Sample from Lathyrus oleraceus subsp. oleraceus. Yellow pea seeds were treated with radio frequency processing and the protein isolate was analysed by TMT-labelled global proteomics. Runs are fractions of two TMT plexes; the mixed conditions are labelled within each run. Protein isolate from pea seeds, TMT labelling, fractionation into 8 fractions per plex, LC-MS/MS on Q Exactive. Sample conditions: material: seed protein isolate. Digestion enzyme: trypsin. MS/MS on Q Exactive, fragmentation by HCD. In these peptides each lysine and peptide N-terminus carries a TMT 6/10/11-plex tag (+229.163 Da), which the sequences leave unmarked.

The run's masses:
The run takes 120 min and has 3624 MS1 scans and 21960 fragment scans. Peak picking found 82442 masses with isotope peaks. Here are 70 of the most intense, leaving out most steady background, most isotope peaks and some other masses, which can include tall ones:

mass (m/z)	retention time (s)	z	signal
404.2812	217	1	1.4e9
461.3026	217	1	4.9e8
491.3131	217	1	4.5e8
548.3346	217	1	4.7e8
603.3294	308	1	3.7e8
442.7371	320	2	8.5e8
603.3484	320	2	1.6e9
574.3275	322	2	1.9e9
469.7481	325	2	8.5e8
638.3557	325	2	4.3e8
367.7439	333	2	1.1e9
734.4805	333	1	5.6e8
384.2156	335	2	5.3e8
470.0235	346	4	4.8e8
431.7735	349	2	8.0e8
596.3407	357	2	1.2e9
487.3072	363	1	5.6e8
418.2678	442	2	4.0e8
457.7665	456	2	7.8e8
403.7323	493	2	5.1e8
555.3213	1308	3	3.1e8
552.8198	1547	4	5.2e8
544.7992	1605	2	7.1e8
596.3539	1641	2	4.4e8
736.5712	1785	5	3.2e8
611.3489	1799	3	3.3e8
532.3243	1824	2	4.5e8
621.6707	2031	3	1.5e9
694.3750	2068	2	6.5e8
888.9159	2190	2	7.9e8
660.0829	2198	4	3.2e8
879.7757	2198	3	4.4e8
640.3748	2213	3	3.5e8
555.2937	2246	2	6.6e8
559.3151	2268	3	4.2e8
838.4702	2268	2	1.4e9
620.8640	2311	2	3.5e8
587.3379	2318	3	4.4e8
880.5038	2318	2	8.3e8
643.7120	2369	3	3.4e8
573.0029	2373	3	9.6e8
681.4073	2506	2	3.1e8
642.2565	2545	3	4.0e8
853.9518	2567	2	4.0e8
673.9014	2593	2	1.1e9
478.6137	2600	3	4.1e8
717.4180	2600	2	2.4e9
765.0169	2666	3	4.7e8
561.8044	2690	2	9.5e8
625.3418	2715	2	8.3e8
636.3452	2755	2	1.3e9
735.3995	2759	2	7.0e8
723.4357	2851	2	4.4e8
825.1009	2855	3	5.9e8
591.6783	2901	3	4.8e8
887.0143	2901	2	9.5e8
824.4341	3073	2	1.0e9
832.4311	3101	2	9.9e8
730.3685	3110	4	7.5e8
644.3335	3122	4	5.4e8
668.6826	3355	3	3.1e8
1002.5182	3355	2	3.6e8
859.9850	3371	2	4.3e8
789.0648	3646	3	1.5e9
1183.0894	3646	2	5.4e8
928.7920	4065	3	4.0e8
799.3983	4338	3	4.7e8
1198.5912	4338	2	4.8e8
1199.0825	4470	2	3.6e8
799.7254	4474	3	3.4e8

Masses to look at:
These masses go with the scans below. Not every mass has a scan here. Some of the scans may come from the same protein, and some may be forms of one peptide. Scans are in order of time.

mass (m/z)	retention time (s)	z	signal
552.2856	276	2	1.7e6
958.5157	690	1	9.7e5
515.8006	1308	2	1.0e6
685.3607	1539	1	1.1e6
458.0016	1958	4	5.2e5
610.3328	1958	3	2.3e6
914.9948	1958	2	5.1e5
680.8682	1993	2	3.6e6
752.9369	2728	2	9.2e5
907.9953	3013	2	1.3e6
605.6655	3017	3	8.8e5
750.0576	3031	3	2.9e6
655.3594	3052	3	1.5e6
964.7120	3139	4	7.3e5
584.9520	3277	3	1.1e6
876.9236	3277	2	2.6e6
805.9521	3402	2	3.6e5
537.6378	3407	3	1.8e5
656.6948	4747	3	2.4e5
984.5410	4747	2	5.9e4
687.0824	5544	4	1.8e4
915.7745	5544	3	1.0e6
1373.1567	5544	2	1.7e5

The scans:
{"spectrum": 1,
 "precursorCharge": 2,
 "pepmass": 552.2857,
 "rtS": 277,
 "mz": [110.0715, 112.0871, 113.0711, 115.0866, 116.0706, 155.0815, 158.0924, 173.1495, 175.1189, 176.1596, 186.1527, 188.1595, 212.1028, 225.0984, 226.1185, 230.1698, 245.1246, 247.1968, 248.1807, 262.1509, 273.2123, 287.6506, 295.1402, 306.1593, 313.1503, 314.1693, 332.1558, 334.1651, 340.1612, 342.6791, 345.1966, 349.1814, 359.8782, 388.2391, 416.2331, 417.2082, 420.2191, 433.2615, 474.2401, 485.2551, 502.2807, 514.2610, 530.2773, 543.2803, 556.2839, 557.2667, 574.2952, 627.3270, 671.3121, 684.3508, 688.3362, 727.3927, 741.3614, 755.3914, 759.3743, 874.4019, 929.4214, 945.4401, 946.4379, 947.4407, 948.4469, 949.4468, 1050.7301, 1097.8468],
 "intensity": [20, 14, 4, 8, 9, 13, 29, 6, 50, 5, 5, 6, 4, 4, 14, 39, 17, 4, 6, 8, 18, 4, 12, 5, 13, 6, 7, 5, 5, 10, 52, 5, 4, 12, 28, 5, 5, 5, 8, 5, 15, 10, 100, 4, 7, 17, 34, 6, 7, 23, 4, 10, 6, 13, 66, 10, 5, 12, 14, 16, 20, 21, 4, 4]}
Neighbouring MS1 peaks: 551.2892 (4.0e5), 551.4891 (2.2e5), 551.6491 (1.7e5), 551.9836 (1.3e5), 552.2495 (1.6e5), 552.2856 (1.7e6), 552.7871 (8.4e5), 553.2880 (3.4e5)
Candidate peptides:
  DANPGASSR [99%]
Annotated peaks:
y1	175.12
y2	262.15
y3	349.18
y4	420.22
y6	574.30
y6 2+	287.65
y7	688.34
y8	759.37
b1	345.20
b2	416.23
b3	530.28
b4	627.33
b5	684.35
b6	755.39
y1-NH3	158.09
y2-NH3	245.12
y3-NH3	332.16
y6-H2O	556.28
y6-NH3	557.27
y7-NH3	671.31
y8-H2O	741.36
a2	388.24
a3	502.28
a6	727.39
prec-H2O 2+	543.28
internal-PG	155.08
internal-NP	212.10
internal-PGA	226.12
internal-PGAS	313.15
internal-ANPG	340.16
immonium R-NH3	112.09
tag ion	230.17

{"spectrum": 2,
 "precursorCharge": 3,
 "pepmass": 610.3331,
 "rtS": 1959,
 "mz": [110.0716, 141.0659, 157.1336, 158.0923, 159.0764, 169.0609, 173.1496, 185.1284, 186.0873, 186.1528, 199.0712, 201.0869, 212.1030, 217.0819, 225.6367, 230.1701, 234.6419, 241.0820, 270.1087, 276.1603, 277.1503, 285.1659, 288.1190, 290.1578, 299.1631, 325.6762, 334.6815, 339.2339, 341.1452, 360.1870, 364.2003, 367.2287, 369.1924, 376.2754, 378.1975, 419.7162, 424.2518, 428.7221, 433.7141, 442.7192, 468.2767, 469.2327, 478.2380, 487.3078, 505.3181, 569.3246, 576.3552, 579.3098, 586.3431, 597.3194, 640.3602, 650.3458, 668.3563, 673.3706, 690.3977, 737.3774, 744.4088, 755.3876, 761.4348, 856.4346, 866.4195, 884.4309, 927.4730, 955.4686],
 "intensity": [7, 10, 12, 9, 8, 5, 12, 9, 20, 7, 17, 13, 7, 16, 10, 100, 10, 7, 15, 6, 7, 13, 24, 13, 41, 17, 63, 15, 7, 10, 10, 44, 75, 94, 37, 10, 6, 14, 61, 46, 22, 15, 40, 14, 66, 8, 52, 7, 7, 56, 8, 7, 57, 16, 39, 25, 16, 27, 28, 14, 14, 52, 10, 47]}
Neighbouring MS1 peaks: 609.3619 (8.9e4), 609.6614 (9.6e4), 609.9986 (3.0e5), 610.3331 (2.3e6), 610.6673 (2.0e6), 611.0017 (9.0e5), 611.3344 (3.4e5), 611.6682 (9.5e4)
Candidate peptides:
  HTEASEALANAEK [99%]
Annotated peaks:
y1	376.28
y2	505.32
y3	576.36
y4	690.40
y5	761.43
b1	367.23
b2	468.28
b2 2+	234.64
b3	597.32
b3 2+	299.16
b4	668.36
b4 2+	334.68
b5	755.39
b5 2+	378.20
b6	884.43
b6 2+	442.72
b7	955.47
b7 2+	478.24
y2-H2O	487.31
y4-NH3	673.37
y5-NH3	744.41
b2-H2O 2+	225.64
b3-H2O	579.31
b3-H2O 2+	290.16
b4-H2O	650.35
b4-H2O 2+	325.68
b5-H2O	737.38
b5-H2O 2+	369.19
b6-H2O	866.42
b6-H2O 2+	433.71
b7-H2O 2+	469.23
a1	339.23
a3	569.32
a4	640.36
a6	856.43
a7	927.47
internal-AS-H2O	141.07
internal-AL-CO	157.13
internal-AN-CO	158.09
internal-AS	159.08
internal-AL	185.13
internal-AN	186.09
internal-SE-H2O	199.07
internal-EA	201.09
internal-SE	217.08
internal-EAS-H2O	270.11
internal-EAS	288.12
immonium H	110.07
tag ion	230.17

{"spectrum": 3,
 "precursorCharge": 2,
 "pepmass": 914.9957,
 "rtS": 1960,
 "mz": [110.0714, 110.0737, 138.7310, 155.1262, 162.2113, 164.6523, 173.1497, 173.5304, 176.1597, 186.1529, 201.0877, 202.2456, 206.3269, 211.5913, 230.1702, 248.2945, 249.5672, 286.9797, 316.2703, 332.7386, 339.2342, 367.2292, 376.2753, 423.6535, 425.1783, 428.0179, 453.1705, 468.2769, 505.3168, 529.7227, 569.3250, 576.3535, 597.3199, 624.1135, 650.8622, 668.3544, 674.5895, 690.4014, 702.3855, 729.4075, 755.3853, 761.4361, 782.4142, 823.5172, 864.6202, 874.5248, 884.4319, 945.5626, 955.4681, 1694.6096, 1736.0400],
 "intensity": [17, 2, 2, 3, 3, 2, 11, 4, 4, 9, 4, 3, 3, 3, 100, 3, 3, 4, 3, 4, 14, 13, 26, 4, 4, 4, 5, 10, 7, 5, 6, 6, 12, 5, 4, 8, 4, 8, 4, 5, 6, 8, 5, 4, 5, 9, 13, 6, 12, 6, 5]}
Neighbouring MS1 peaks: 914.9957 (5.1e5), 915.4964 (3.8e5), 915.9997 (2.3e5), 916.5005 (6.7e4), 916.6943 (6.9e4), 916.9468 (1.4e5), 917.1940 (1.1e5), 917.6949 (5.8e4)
Same neutral mass as scan 2, at another charge and at about the same time. Recurring here: that scan's b5, b6, b7, y1, y2, y3, y4 and y5.
Candidate peptides:
  HTEASEALANAEK [99%]
Annotated peaks:
y1	376.28
y2	505.32
y3	576.35
y4	690.40
y5	761.44
y6	874.52
y7	945.56
b1	367.23
b2	468.28
b3	597.32
b4	668.35
b5	755.39
b6	884.43
b7	955.47
a1	339.23
a3	569.33
internal-EA	201.09
immonium H	110.07
tag ion	230.17

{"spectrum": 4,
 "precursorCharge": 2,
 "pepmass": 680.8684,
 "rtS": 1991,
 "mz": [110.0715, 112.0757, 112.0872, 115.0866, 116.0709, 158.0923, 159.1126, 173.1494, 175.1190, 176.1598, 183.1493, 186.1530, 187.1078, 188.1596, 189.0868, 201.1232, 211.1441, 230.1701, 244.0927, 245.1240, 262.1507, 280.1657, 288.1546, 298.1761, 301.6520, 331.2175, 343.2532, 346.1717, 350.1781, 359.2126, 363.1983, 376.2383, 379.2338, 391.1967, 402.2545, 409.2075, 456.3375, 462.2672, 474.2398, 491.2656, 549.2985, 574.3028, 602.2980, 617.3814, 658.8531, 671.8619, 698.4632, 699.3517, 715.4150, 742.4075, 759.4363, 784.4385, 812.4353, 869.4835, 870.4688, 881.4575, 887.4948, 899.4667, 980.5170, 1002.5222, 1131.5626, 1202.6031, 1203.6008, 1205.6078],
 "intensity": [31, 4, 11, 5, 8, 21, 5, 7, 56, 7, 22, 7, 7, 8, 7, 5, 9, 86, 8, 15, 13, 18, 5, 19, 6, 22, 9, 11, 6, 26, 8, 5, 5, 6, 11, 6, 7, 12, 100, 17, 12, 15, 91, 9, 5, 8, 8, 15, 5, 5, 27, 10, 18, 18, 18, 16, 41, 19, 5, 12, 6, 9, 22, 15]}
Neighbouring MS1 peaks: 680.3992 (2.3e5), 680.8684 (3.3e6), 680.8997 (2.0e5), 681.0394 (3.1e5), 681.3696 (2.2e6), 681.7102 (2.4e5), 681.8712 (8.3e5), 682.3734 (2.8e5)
Candidate peptides:
  EDQPISVTSR [99%]
Annotated peaks:
y1	175.12
y2	262.15
y3	363.20
y4	462.27
y5	549.30
y7	759.44
y8	887.49
y9	1002.52
b1	359.21
b2	474.24
b3	602.30
b4	699.35
b5	812.44
b6	899.47
y1-NH3	158.09
y2-NH3	245.12
y3-NH3	346.17
y7-NH3	742.41
y8-H2O	869.48
y8-NH3	870.47
b6-H2O	881.46
b7-H2O	980.52
a1	331.22
a3	574.30
a5	784.44
prec-H2O 2+	671.86
internal-SV-CO	159.11
internal-PI-CO	183.15
internal-SV	187.11
internal-TS	189.09
internal-IS	201.12
internal-PI	211.14
internal-DQ	244.09
internal-PIS-H2O	280.17
internal-SVT	288.15
internal-PIS	298.18
immonium R-NH3	112.09
tag ion	230.17

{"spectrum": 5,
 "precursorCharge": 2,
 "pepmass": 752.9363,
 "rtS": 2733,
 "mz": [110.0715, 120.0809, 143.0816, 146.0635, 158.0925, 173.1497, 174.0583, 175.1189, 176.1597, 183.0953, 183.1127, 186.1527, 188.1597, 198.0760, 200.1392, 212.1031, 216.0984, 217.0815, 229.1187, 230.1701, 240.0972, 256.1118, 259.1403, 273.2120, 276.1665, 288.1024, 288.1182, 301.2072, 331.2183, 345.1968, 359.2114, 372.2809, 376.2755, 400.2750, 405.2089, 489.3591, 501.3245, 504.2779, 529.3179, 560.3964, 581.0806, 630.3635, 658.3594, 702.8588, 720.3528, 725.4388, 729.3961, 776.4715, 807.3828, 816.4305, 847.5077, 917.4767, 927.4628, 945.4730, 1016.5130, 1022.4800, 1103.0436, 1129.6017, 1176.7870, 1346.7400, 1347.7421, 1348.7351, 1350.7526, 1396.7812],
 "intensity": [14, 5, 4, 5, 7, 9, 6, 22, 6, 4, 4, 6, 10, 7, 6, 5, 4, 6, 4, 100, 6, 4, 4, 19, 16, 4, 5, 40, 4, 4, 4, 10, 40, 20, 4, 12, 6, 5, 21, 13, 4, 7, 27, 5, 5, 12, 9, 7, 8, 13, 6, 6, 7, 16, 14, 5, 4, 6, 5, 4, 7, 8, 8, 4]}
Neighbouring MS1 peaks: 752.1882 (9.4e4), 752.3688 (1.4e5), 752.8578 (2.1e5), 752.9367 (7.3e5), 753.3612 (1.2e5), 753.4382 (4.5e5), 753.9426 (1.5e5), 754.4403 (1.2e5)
Candidate peptides:
  AVEEASEALK [99%]
Annotated peaks:
y1	376.28
y2	489.36
y3	560.40
y5	776.47
y6	847.51
b1	301.21
b2	400.28
b3	529.32
b4	658.36
b5	729.40
b6	816.43
b7	945.47
b8	1016.51
b9	1129.60
b7-H2O	927.46
a1	273.21
a2	372.28
a3	501.32
a4	630.36
a7	917.48
internal-SE	217.08
internal-VE	229.12
internal-EAS	288.12
tag ion	230.17

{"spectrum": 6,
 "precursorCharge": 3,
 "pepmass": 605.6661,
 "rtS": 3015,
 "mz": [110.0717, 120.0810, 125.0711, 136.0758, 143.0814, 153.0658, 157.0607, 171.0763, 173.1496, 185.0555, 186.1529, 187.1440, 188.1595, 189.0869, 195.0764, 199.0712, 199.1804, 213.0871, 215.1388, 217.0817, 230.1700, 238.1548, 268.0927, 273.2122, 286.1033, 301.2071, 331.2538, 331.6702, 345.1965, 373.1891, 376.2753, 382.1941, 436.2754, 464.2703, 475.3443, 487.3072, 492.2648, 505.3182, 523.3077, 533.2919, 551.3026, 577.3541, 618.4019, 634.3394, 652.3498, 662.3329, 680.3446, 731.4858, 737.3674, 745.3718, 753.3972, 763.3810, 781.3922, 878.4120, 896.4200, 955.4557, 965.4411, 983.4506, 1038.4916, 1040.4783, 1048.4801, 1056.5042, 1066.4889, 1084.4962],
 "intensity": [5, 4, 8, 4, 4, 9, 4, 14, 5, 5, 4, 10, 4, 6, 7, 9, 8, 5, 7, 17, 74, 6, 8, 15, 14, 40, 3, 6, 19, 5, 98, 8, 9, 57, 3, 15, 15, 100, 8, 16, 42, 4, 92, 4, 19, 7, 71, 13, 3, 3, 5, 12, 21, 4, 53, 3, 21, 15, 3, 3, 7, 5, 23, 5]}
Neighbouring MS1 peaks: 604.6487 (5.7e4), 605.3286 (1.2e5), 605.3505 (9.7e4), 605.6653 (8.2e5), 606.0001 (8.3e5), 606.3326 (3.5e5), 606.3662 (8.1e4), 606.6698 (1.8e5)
Candidate peptides:
  AYSETDSTILEK [99%]
Annotated peaks:
y1	376.28
y2	505.32
y3	618.40
y4	731.49
b1	301.21
b2	464.27
b3	551.30
b4	680.34
b5	781.39
b6	896.42
b7	983.45
b8	1084.50
y2-H2O	487.31
b3-H2O	533.29
b4-H2O	662.33
b5-H2O	763.38
b6-H2O	878.41
b7-H2O	965.44
b8-H2O	1066.49
a1	273.21
a2	436.28
a3	523.31
a4	652.35
a5	753.40
a7	955.46
a8	1056.50
internal-ST-H2O	171.08
internal-TI-CO	187.14
internal-ST	189.09
internal-SE-H2O	199.07
internal-TI	215.14
internal-SE	217.08
immonium Y	136.08
tag ion	230.17

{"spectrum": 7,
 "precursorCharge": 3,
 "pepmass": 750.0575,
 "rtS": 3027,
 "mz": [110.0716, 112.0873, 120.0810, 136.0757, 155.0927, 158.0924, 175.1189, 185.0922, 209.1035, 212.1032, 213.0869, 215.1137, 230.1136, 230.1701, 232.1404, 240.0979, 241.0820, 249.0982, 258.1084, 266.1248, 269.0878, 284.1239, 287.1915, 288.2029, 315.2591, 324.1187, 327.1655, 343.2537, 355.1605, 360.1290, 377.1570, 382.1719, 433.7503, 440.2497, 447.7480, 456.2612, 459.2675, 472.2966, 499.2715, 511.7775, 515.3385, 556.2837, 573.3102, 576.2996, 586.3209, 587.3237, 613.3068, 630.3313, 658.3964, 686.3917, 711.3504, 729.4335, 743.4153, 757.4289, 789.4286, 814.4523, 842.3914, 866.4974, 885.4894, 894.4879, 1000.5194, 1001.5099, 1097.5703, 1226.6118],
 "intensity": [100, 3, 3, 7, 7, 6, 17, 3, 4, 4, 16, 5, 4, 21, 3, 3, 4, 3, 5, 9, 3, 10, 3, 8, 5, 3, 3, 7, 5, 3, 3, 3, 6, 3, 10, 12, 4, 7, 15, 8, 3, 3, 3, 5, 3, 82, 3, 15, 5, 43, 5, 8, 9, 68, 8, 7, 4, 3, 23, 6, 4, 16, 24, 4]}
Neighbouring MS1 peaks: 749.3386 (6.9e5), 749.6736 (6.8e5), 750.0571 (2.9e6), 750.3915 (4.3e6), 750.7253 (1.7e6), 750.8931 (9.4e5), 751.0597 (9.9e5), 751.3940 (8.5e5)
Candidate peptides:
  LEDVAHQEPDAALGNGGLGR [99%]
Annotated peaks:
y1	175.12
y2	232.14
y5	459.27
y6	573.31
y7	630.33
y8	743.42
y9	814.45
y10	885.49
y11	1000.52
y12	1097.57
y13	1226.61
b1	343.25
b2	472.30
b3	587.32
b4	686.39
b5	757.43
b6	894.49
b6 2+	447.75
b7 2+	511.78
b8 2+	576.30
y1-NH3	158.09
y2-NH3	215.11
y6-NH3	556.28
y7-NH3	613.31
a1	315.26
a4	658.40
a5	729.43
a6	866.50
internal-PD-CO	185.09
internal-AH	209.10
internal-PD	213.09
internal-QE-CO	230.11
internal-QE-H2O	240.10
internal-QE	258.11
internal-HQ	266.12
internal-PDA	284.12
internal-QEP	355.16
immonium H	110.07
immonium R-NH3	112.09
tag ion	230.17

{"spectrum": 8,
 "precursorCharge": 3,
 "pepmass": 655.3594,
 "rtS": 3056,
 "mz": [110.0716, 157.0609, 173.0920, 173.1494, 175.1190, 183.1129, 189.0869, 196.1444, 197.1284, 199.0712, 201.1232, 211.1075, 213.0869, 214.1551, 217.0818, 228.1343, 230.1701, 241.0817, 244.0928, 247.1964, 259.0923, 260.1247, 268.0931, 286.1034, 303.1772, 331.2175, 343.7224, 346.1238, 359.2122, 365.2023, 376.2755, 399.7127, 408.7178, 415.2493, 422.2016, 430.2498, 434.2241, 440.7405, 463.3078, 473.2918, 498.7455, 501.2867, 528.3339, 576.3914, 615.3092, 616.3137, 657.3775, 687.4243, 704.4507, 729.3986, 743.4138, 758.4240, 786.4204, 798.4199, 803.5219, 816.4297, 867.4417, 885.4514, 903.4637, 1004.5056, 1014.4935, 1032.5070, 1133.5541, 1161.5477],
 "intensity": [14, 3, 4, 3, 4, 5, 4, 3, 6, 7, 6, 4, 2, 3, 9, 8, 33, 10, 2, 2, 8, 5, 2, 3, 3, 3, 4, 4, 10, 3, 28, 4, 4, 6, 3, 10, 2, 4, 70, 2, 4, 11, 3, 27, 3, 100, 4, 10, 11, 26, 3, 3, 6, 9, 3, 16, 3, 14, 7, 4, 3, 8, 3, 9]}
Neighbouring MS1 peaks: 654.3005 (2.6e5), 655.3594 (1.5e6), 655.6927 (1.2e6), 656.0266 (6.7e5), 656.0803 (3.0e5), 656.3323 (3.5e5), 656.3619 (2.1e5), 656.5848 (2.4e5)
Candidate peptides:
  EAADISSEEVQISK [99%]
Annotated peaks:
y1	376.28
y2	463.31
y3	576.39
y4	704.45
y5	803.52
b1	359.21
b2	430.25
b3	501.29
b4	616.31
b5	729.40
b6	816.43
b7	903.46
b8	1032.51
b9	1161.55
y4-NH3	687.42
y4-H2O 2+	343.72
b6-H2O	798.42
b7-H2O	885.45
b8-H2O	1014.49
a1	331.22
a3	473.29
a8	1004.51
a9	1133.55
internal-IS-H2O	183.11
internal-SE-CO	189.09
internal-SE-H2O	199.07
internal-IS	201.12
internal-SE	217.08
internal-VQ	228.13
internal-EE-H2O	241.08
internal-EE	259.09
internal-SEE	346.12
tag ion	230.17

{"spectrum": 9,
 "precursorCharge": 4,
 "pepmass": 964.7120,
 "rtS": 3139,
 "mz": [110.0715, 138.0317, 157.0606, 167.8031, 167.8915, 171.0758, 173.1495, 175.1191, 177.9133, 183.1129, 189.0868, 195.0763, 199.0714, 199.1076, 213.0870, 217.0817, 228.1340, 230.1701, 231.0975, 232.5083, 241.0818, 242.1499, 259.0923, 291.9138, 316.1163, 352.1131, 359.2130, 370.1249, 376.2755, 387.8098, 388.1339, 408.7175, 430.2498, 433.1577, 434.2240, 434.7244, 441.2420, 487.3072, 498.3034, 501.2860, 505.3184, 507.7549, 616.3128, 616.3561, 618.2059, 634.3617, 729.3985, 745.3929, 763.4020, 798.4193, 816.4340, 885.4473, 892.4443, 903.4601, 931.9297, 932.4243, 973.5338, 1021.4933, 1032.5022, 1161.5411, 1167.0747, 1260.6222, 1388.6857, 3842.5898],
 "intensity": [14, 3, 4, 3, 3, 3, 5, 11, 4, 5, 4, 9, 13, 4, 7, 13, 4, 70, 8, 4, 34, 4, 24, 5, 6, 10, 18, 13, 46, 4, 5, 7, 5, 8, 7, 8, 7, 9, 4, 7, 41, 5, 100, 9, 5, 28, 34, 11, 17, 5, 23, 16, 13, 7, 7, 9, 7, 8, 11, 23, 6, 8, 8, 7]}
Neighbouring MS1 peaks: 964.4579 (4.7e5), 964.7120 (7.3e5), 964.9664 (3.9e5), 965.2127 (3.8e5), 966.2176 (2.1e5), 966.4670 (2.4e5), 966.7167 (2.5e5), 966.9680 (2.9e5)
Candidate peptides:
  EAADISSEEVQISKEEGGEEEEEEEEEK as its M+1 isotope [99%]
Annotated peaks:
y1	376.28
y2	505.32
y3	634.36
y4	763.40
y5	892.44
y6	1021.49
b1	359.21
b2	430.25
b3	501.29
b4	616.31
b5	729.40
b6	816.43
b7	903.46
b8	1032.50
b9	1161.54
b10	1260.62
b11	1388.69
b14 2+	973.53
y2-H2O	487.31
y3-H2O	616.36
y4-H2O	745.39
b6-H2O	798.42
b7-H2O	885.45
internal-SE-CO	189.09
internal-SE-H2O	199.07
internal-SE	217.08
internal-VQ	228.13
internal-EE-CO	231.10
internal-EE-H2O	241.08
internal-QI	242.15
internal-EE	259.09
internal-EEG	316.12
internal-EEE-H2O	370.12
internal-EEE	388.13
internal-SSEE	433.16
tag ion	230.17

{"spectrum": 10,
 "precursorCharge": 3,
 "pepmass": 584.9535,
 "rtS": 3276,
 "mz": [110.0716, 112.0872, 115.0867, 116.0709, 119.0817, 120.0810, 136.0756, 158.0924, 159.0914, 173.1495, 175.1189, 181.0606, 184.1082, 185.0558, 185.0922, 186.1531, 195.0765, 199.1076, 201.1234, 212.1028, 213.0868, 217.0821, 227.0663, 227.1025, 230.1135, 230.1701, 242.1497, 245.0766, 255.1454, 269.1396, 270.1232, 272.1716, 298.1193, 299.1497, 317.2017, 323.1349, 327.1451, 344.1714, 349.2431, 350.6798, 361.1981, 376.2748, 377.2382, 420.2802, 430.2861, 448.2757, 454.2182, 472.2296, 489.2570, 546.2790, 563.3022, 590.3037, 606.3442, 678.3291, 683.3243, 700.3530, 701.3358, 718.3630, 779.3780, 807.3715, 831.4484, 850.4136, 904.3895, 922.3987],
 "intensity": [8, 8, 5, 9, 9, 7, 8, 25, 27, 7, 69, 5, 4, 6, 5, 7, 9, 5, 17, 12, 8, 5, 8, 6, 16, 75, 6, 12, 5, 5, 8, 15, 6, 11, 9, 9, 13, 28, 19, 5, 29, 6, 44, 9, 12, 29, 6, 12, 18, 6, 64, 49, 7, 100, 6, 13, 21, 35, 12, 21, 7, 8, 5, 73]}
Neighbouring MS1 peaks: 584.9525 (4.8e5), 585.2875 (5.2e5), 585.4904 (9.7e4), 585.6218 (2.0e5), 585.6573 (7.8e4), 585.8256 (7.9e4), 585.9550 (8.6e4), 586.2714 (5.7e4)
Candidate peptides:
  FADDEDLQTQWR [99%]
Annotated peaks:
y1	175.12
y2	361.20
y3	489.26
y4	590.30
y5	718.36
y6	831.45
b1	377.24
b2	448.28
b3	563.30
b4	678.33
b5	807.37
b6	922.40
y1-NH3	158.09
y2-NH3	344.17
y3-NH3	472.23
y5-H2O	700.35
y5-NH3	701.34
y5-H2O 2+	350.68
b6-H2O	904.39
a1	349.24
a2	420.28
a5	779.38
internal-QT-H2O	212.10
internal-DE-CO	217.08
internal-DE-H2O	227.07
internal-QT	230.11
internal-LQ	242.15
internal-DE	245.08
immonium R-NH3	112.09
immonium F	120.08
immonium W	159.09
tag ion	230.17

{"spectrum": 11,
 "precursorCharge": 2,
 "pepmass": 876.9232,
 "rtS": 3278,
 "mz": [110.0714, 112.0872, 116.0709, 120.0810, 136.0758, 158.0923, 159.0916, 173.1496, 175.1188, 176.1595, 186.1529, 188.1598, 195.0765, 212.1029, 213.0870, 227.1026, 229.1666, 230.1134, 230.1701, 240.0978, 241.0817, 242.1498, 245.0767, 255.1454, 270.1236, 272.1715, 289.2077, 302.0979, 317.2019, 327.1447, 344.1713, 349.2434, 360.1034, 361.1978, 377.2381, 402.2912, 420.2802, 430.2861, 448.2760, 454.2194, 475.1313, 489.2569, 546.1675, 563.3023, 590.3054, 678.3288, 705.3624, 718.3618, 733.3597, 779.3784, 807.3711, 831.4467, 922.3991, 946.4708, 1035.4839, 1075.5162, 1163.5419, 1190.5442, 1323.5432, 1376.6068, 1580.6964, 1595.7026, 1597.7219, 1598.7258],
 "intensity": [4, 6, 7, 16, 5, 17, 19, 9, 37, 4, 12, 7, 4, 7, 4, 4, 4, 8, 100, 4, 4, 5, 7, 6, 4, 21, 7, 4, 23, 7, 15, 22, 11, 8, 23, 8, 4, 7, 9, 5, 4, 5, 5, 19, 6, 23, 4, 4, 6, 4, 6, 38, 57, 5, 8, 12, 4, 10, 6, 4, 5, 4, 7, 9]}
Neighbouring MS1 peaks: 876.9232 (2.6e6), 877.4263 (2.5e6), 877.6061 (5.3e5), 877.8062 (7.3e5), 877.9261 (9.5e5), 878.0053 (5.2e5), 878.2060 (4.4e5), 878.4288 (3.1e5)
The same neutral mass as scan 10, in a different charge state and at about the same time. Shared peaks include that scan's b5, b6, y1, y2, y3, y4, y5 and y6.
Candidate peptides:
  FADDEDLQTQWR [99%]
Annotated peaks:
y1	175.12
y2	361.20
y3	489.26
y4	590.31
y5	718.36
y6	831.45
y7	946.47
y8	1075.52
y9	1190.54
y11	1376.61
b1	377.24
b2	448.28
b3	563.30
b4	678.33
b5	807.37
b6	922.40
b7	1035.48
b8	1163.54
y1-NH3	158.09
y2-NH3	344.17
a1	349.24
a2	420.28
a5	779.38
internal-QT-H2O	212.10
internal-QT	230.11
internal-LQ	242.15
internal-DE	245.08
internal-ADD	302.10
internal-DDE	360.10
internal-DDED	475.13
immonium R-NH3	112.09
immonium F	120.08
immonium W	159.09
tag ion	230.17

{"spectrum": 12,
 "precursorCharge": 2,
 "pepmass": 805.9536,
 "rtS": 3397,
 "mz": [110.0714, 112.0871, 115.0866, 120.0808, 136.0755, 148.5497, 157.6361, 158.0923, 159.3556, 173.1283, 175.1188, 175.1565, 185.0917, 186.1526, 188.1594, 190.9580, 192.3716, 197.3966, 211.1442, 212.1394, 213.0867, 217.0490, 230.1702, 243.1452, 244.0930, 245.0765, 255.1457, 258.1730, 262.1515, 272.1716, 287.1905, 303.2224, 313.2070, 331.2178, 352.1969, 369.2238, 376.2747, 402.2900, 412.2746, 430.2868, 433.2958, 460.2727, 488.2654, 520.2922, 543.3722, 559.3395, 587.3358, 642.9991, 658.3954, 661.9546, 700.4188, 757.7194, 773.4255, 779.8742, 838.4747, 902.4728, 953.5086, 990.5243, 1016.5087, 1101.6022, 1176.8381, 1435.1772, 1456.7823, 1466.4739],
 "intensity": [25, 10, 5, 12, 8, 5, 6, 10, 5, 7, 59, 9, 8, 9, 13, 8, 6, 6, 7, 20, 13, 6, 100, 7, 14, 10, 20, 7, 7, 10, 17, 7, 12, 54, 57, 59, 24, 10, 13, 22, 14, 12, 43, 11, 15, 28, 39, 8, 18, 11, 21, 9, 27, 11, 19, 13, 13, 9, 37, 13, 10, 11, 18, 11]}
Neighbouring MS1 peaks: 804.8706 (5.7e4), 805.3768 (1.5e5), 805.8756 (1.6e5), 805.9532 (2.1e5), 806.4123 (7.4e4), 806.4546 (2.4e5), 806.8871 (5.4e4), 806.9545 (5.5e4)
Candidate peptides:
  TVIDDENLIPPR [99%]
Annotated peaks:
y1	175.12
y2	272.17
y3	369.22
y7	838.47
y8	953.51
b1	331.22
b2	430.29
b3	543.37
b4	658.40
b5	773.43
b6	902.47
b7	1016.51
y1-NH3	158.09
y2-NH3	255.15
y3-NH3	352.20
b2-H2O	412.27
a1	303.22
a2	402.29
internal-IP	211.14
internal-EN	244.09
internal-DE	245.08
immonium R-NH3	112.09
tag ion	230.17

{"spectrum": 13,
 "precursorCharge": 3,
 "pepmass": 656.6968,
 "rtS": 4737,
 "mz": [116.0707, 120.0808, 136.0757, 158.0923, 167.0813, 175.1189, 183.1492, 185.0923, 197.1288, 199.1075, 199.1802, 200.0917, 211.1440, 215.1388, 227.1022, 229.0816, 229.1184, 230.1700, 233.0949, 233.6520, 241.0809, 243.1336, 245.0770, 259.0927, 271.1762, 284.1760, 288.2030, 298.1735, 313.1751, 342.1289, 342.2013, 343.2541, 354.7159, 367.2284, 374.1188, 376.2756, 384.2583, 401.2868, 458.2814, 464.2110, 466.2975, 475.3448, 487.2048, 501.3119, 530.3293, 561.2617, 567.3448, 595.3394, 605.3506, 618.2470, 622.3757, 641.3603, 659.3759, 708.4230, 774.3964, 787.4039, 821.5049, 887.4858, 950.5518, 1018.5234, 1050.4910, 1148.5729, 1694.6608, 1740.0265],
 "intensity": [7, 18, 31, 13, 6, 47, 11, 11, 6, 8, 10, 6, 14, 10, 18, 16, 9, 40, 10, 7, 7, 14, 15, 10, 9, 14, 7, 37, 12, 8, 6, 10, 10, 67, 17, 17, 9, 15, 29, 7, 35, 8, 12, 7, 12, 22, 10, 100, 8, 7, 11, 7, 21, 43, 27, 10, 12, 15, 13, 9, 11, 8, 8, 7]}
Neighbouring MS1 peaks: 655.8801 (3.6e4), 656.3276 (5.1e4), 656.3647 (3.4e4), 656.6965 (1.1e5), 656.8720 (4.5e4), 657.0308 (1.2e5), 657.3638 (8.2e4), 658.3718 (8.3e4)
Candidate peptides:
  HVEIIEMIDEELIR [99%]
Annotated peaks:
y1	175.12
y2	288.20
y3	401.29
y4	530.33
y5	659.38
y6	774.40
y7	887.49
y8	1018.52
b1	367.23
b2	466.30
b2 2+	233.65
b3	595.34
b3 2+	298.17
b4	708.42
b4 2+	354.72
b5	821.50
b6	950.55
y1-NH3	158.09
y2-NH3	271.18
y3-NH3	384.26
y5-H2O	641.36
a3	567.34
internal-EI-CO	215.14
internal-VE	229.12
internal-EE-H2O	241.08
internal-EI	243.13
internal-DE	245.08
internal-EE	259.09
internal-VEI	342.20
internal-DEE	374.12
internal-IDEE	487.20
tag ion	230.17

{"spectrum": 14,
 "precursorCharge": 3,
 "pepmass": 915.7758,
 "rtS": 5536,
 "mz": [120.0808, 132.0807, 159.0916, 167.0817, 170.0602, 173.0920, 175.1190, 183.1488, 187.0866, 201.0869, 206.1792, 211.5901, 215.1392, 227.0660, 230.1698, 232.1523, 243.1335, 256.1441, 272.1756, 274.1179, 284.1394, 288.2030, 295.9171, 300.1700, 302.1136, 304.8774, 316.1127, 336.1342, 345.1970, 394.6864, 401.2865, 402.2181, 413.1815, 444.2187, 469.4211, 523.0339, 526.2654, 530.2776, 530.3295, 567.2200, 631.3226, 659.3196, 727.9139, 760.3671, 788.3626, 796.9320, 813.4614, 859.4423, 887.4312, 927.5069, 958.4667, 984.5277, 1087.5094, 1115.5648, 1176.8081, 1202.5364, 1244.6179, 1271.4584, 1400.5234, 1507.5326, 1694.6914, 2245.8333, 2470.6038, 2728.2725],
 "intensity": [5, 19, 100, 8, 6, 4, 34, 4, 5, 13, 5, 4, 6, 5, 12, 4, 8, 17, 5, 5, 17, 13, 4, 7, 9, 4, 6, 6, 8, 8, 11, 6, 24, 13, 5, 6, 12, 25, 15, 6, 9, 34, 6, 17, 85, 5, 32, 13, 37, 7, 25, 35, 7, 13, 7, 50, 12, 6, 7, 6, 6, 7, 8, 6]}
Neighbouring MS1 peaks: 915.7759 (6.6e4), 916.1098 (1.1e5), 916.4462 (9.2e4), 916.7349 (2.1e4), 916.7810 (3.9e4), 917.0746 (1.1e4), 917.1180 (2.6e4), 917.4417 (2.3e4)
Candidate peptides:
  DGQEEVAEDWLEMGNPWEIIR [99%]
Annotated peaks:
y1	175.12
y2	288.20
y3	401.29
y4	530.33
y6	813.46
y7	927.51
y8	984.53
y9	1115.56
y10	1244.62
b1	345.20
b2	402.22
b3	530.28
b4	659.32
b5	788.36
b6	887.43
b7	958.47
b8	1087.51
b9	1202.54
a4	631.32
a5	760.37
internal-AE-CO	173.09
internal-AE	201.09
internal-LE-CO	215.14
internal-LE	243.13
internal-PW-CO	256.14
internal-WL-CO	272.18
internal-DW-CO	274.12
internal-PW	284.14
internal-WL	300.17
internal-DW	302.11
internal-AED	316.11
internal-PWE	413.18
internal-PWEI	526.27
immonium W	159.09
tag ion	230.17

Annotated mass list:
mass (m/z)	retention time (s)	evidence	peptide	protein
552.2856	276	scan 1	DANPGASSR	RRM domain-containing protein (A0A9D4WCF7)
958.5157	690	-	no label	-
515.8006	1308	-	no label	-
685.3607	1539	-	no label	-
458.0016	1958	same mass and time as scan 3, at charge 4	HTEASEALANAEK	Alpha-1,4 glucan phosphorylase (A0A9D5BFS4)
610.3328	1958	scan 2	HTEASEALANAEK	Alpha-1,4 glucan phosphorylase (A0A9D5BFS4)
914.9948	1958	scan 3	HTEASEALANAEK	Alpha-1,4 glucan phosphorylase (A0A9D5BFS4)
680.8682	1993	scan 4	EDQPISVTSR	RRM domain-containing protein (A0A9D4WCF7)
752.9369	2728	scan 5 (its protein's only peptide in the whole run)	AVEEASEALK	glutathione transferase (A0A9D4VYI6) (rests on one peptide)
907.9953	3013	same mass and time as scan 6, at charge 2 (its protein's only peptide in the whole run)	AYSETDSTILEK	protein-serine/threonine phosphatase (A0A9D4XI04) (rests on one peptide)
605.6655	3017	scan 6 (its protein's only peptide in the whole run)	AYSETDSTILEK	protein-serine/threonine phosphatase (A0A9D4XI04) (rests on one peptide)
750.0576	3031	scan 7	LEDVAHQEPDAALGNGGLGR	Alpha-1,4 glucan phosphorylase (A0A9D5BFS4)
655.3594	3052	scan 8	EAADISSEEVQISK	Alpha-1,4 glucan phosphorylase (A0A9D5BFS4)
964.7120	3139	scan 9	EAADISSEEVQISKEEGGEEEEEEEEEK as its M+1 isotope	Alpha-1,4 glucan phosphorylase (A0A9D5BFS4)
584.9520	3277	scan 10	FADDEDLQTQWR	Alpha-1,4 glucan phosphorylase (A0A9D5BFS4)
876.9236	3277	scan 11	FADDEDLQTQWR	Alpha-1,4 glucan phosphorylase (A0A9D5BFS4)
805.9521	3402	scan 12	TVIDDENLIPPR	Cyclase-like protein 2 (A0A9D4WFZ1)
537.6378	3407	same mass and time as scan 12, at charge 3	TVIDDENLIPPR	Cyclase-like protein 2 (A0A9D4WFZ1)
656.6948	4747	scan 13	HVEIIEMIDEELIR	Alpha-1,4 glucan phosphorylase (A0A9D5BFS4)
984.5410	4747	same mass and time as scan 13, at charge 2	HVEIIEMIDEELIR	Alpha-1,4 glucan phosphorylase (A0A9D5BFS4)
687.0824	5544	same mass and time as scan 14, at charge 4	DGQEEVAEDWLEMGNPWEIIR	Alpha-1,4 glucan phosphorylase (A0A9D5BFS4)
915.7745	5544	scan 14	DGQEEVAEDWLEMGNPWEIIR	Alpha-1,4 glucan phosphorylase (A0A9D5BFS4)
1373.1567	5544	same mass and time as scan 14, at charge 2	DGQEEVAEDWLEMGNPWEIIR	Alpha-1,4 glucan phosphorylase (A0A9D5BFS4)

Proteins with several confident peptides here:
- Scans 1 and 4: 2 peptides of RRM domain-containing protein (KIW84_063745, A0A9D4WCF7). These scans cover residues 84-93 and 191-199 of its 479 residues.
- Scans 2, 3, 7, 8, 9, 10, 11, 13 and 14: 7 peptides of Alpha-1,4 glucan phosphorylase (KIW84_011729, A0A9D5BFS4). These scans cover residues 189-208, 243-263, 334-346, 466-479, 521-548 and 681-692 of its 995 residues.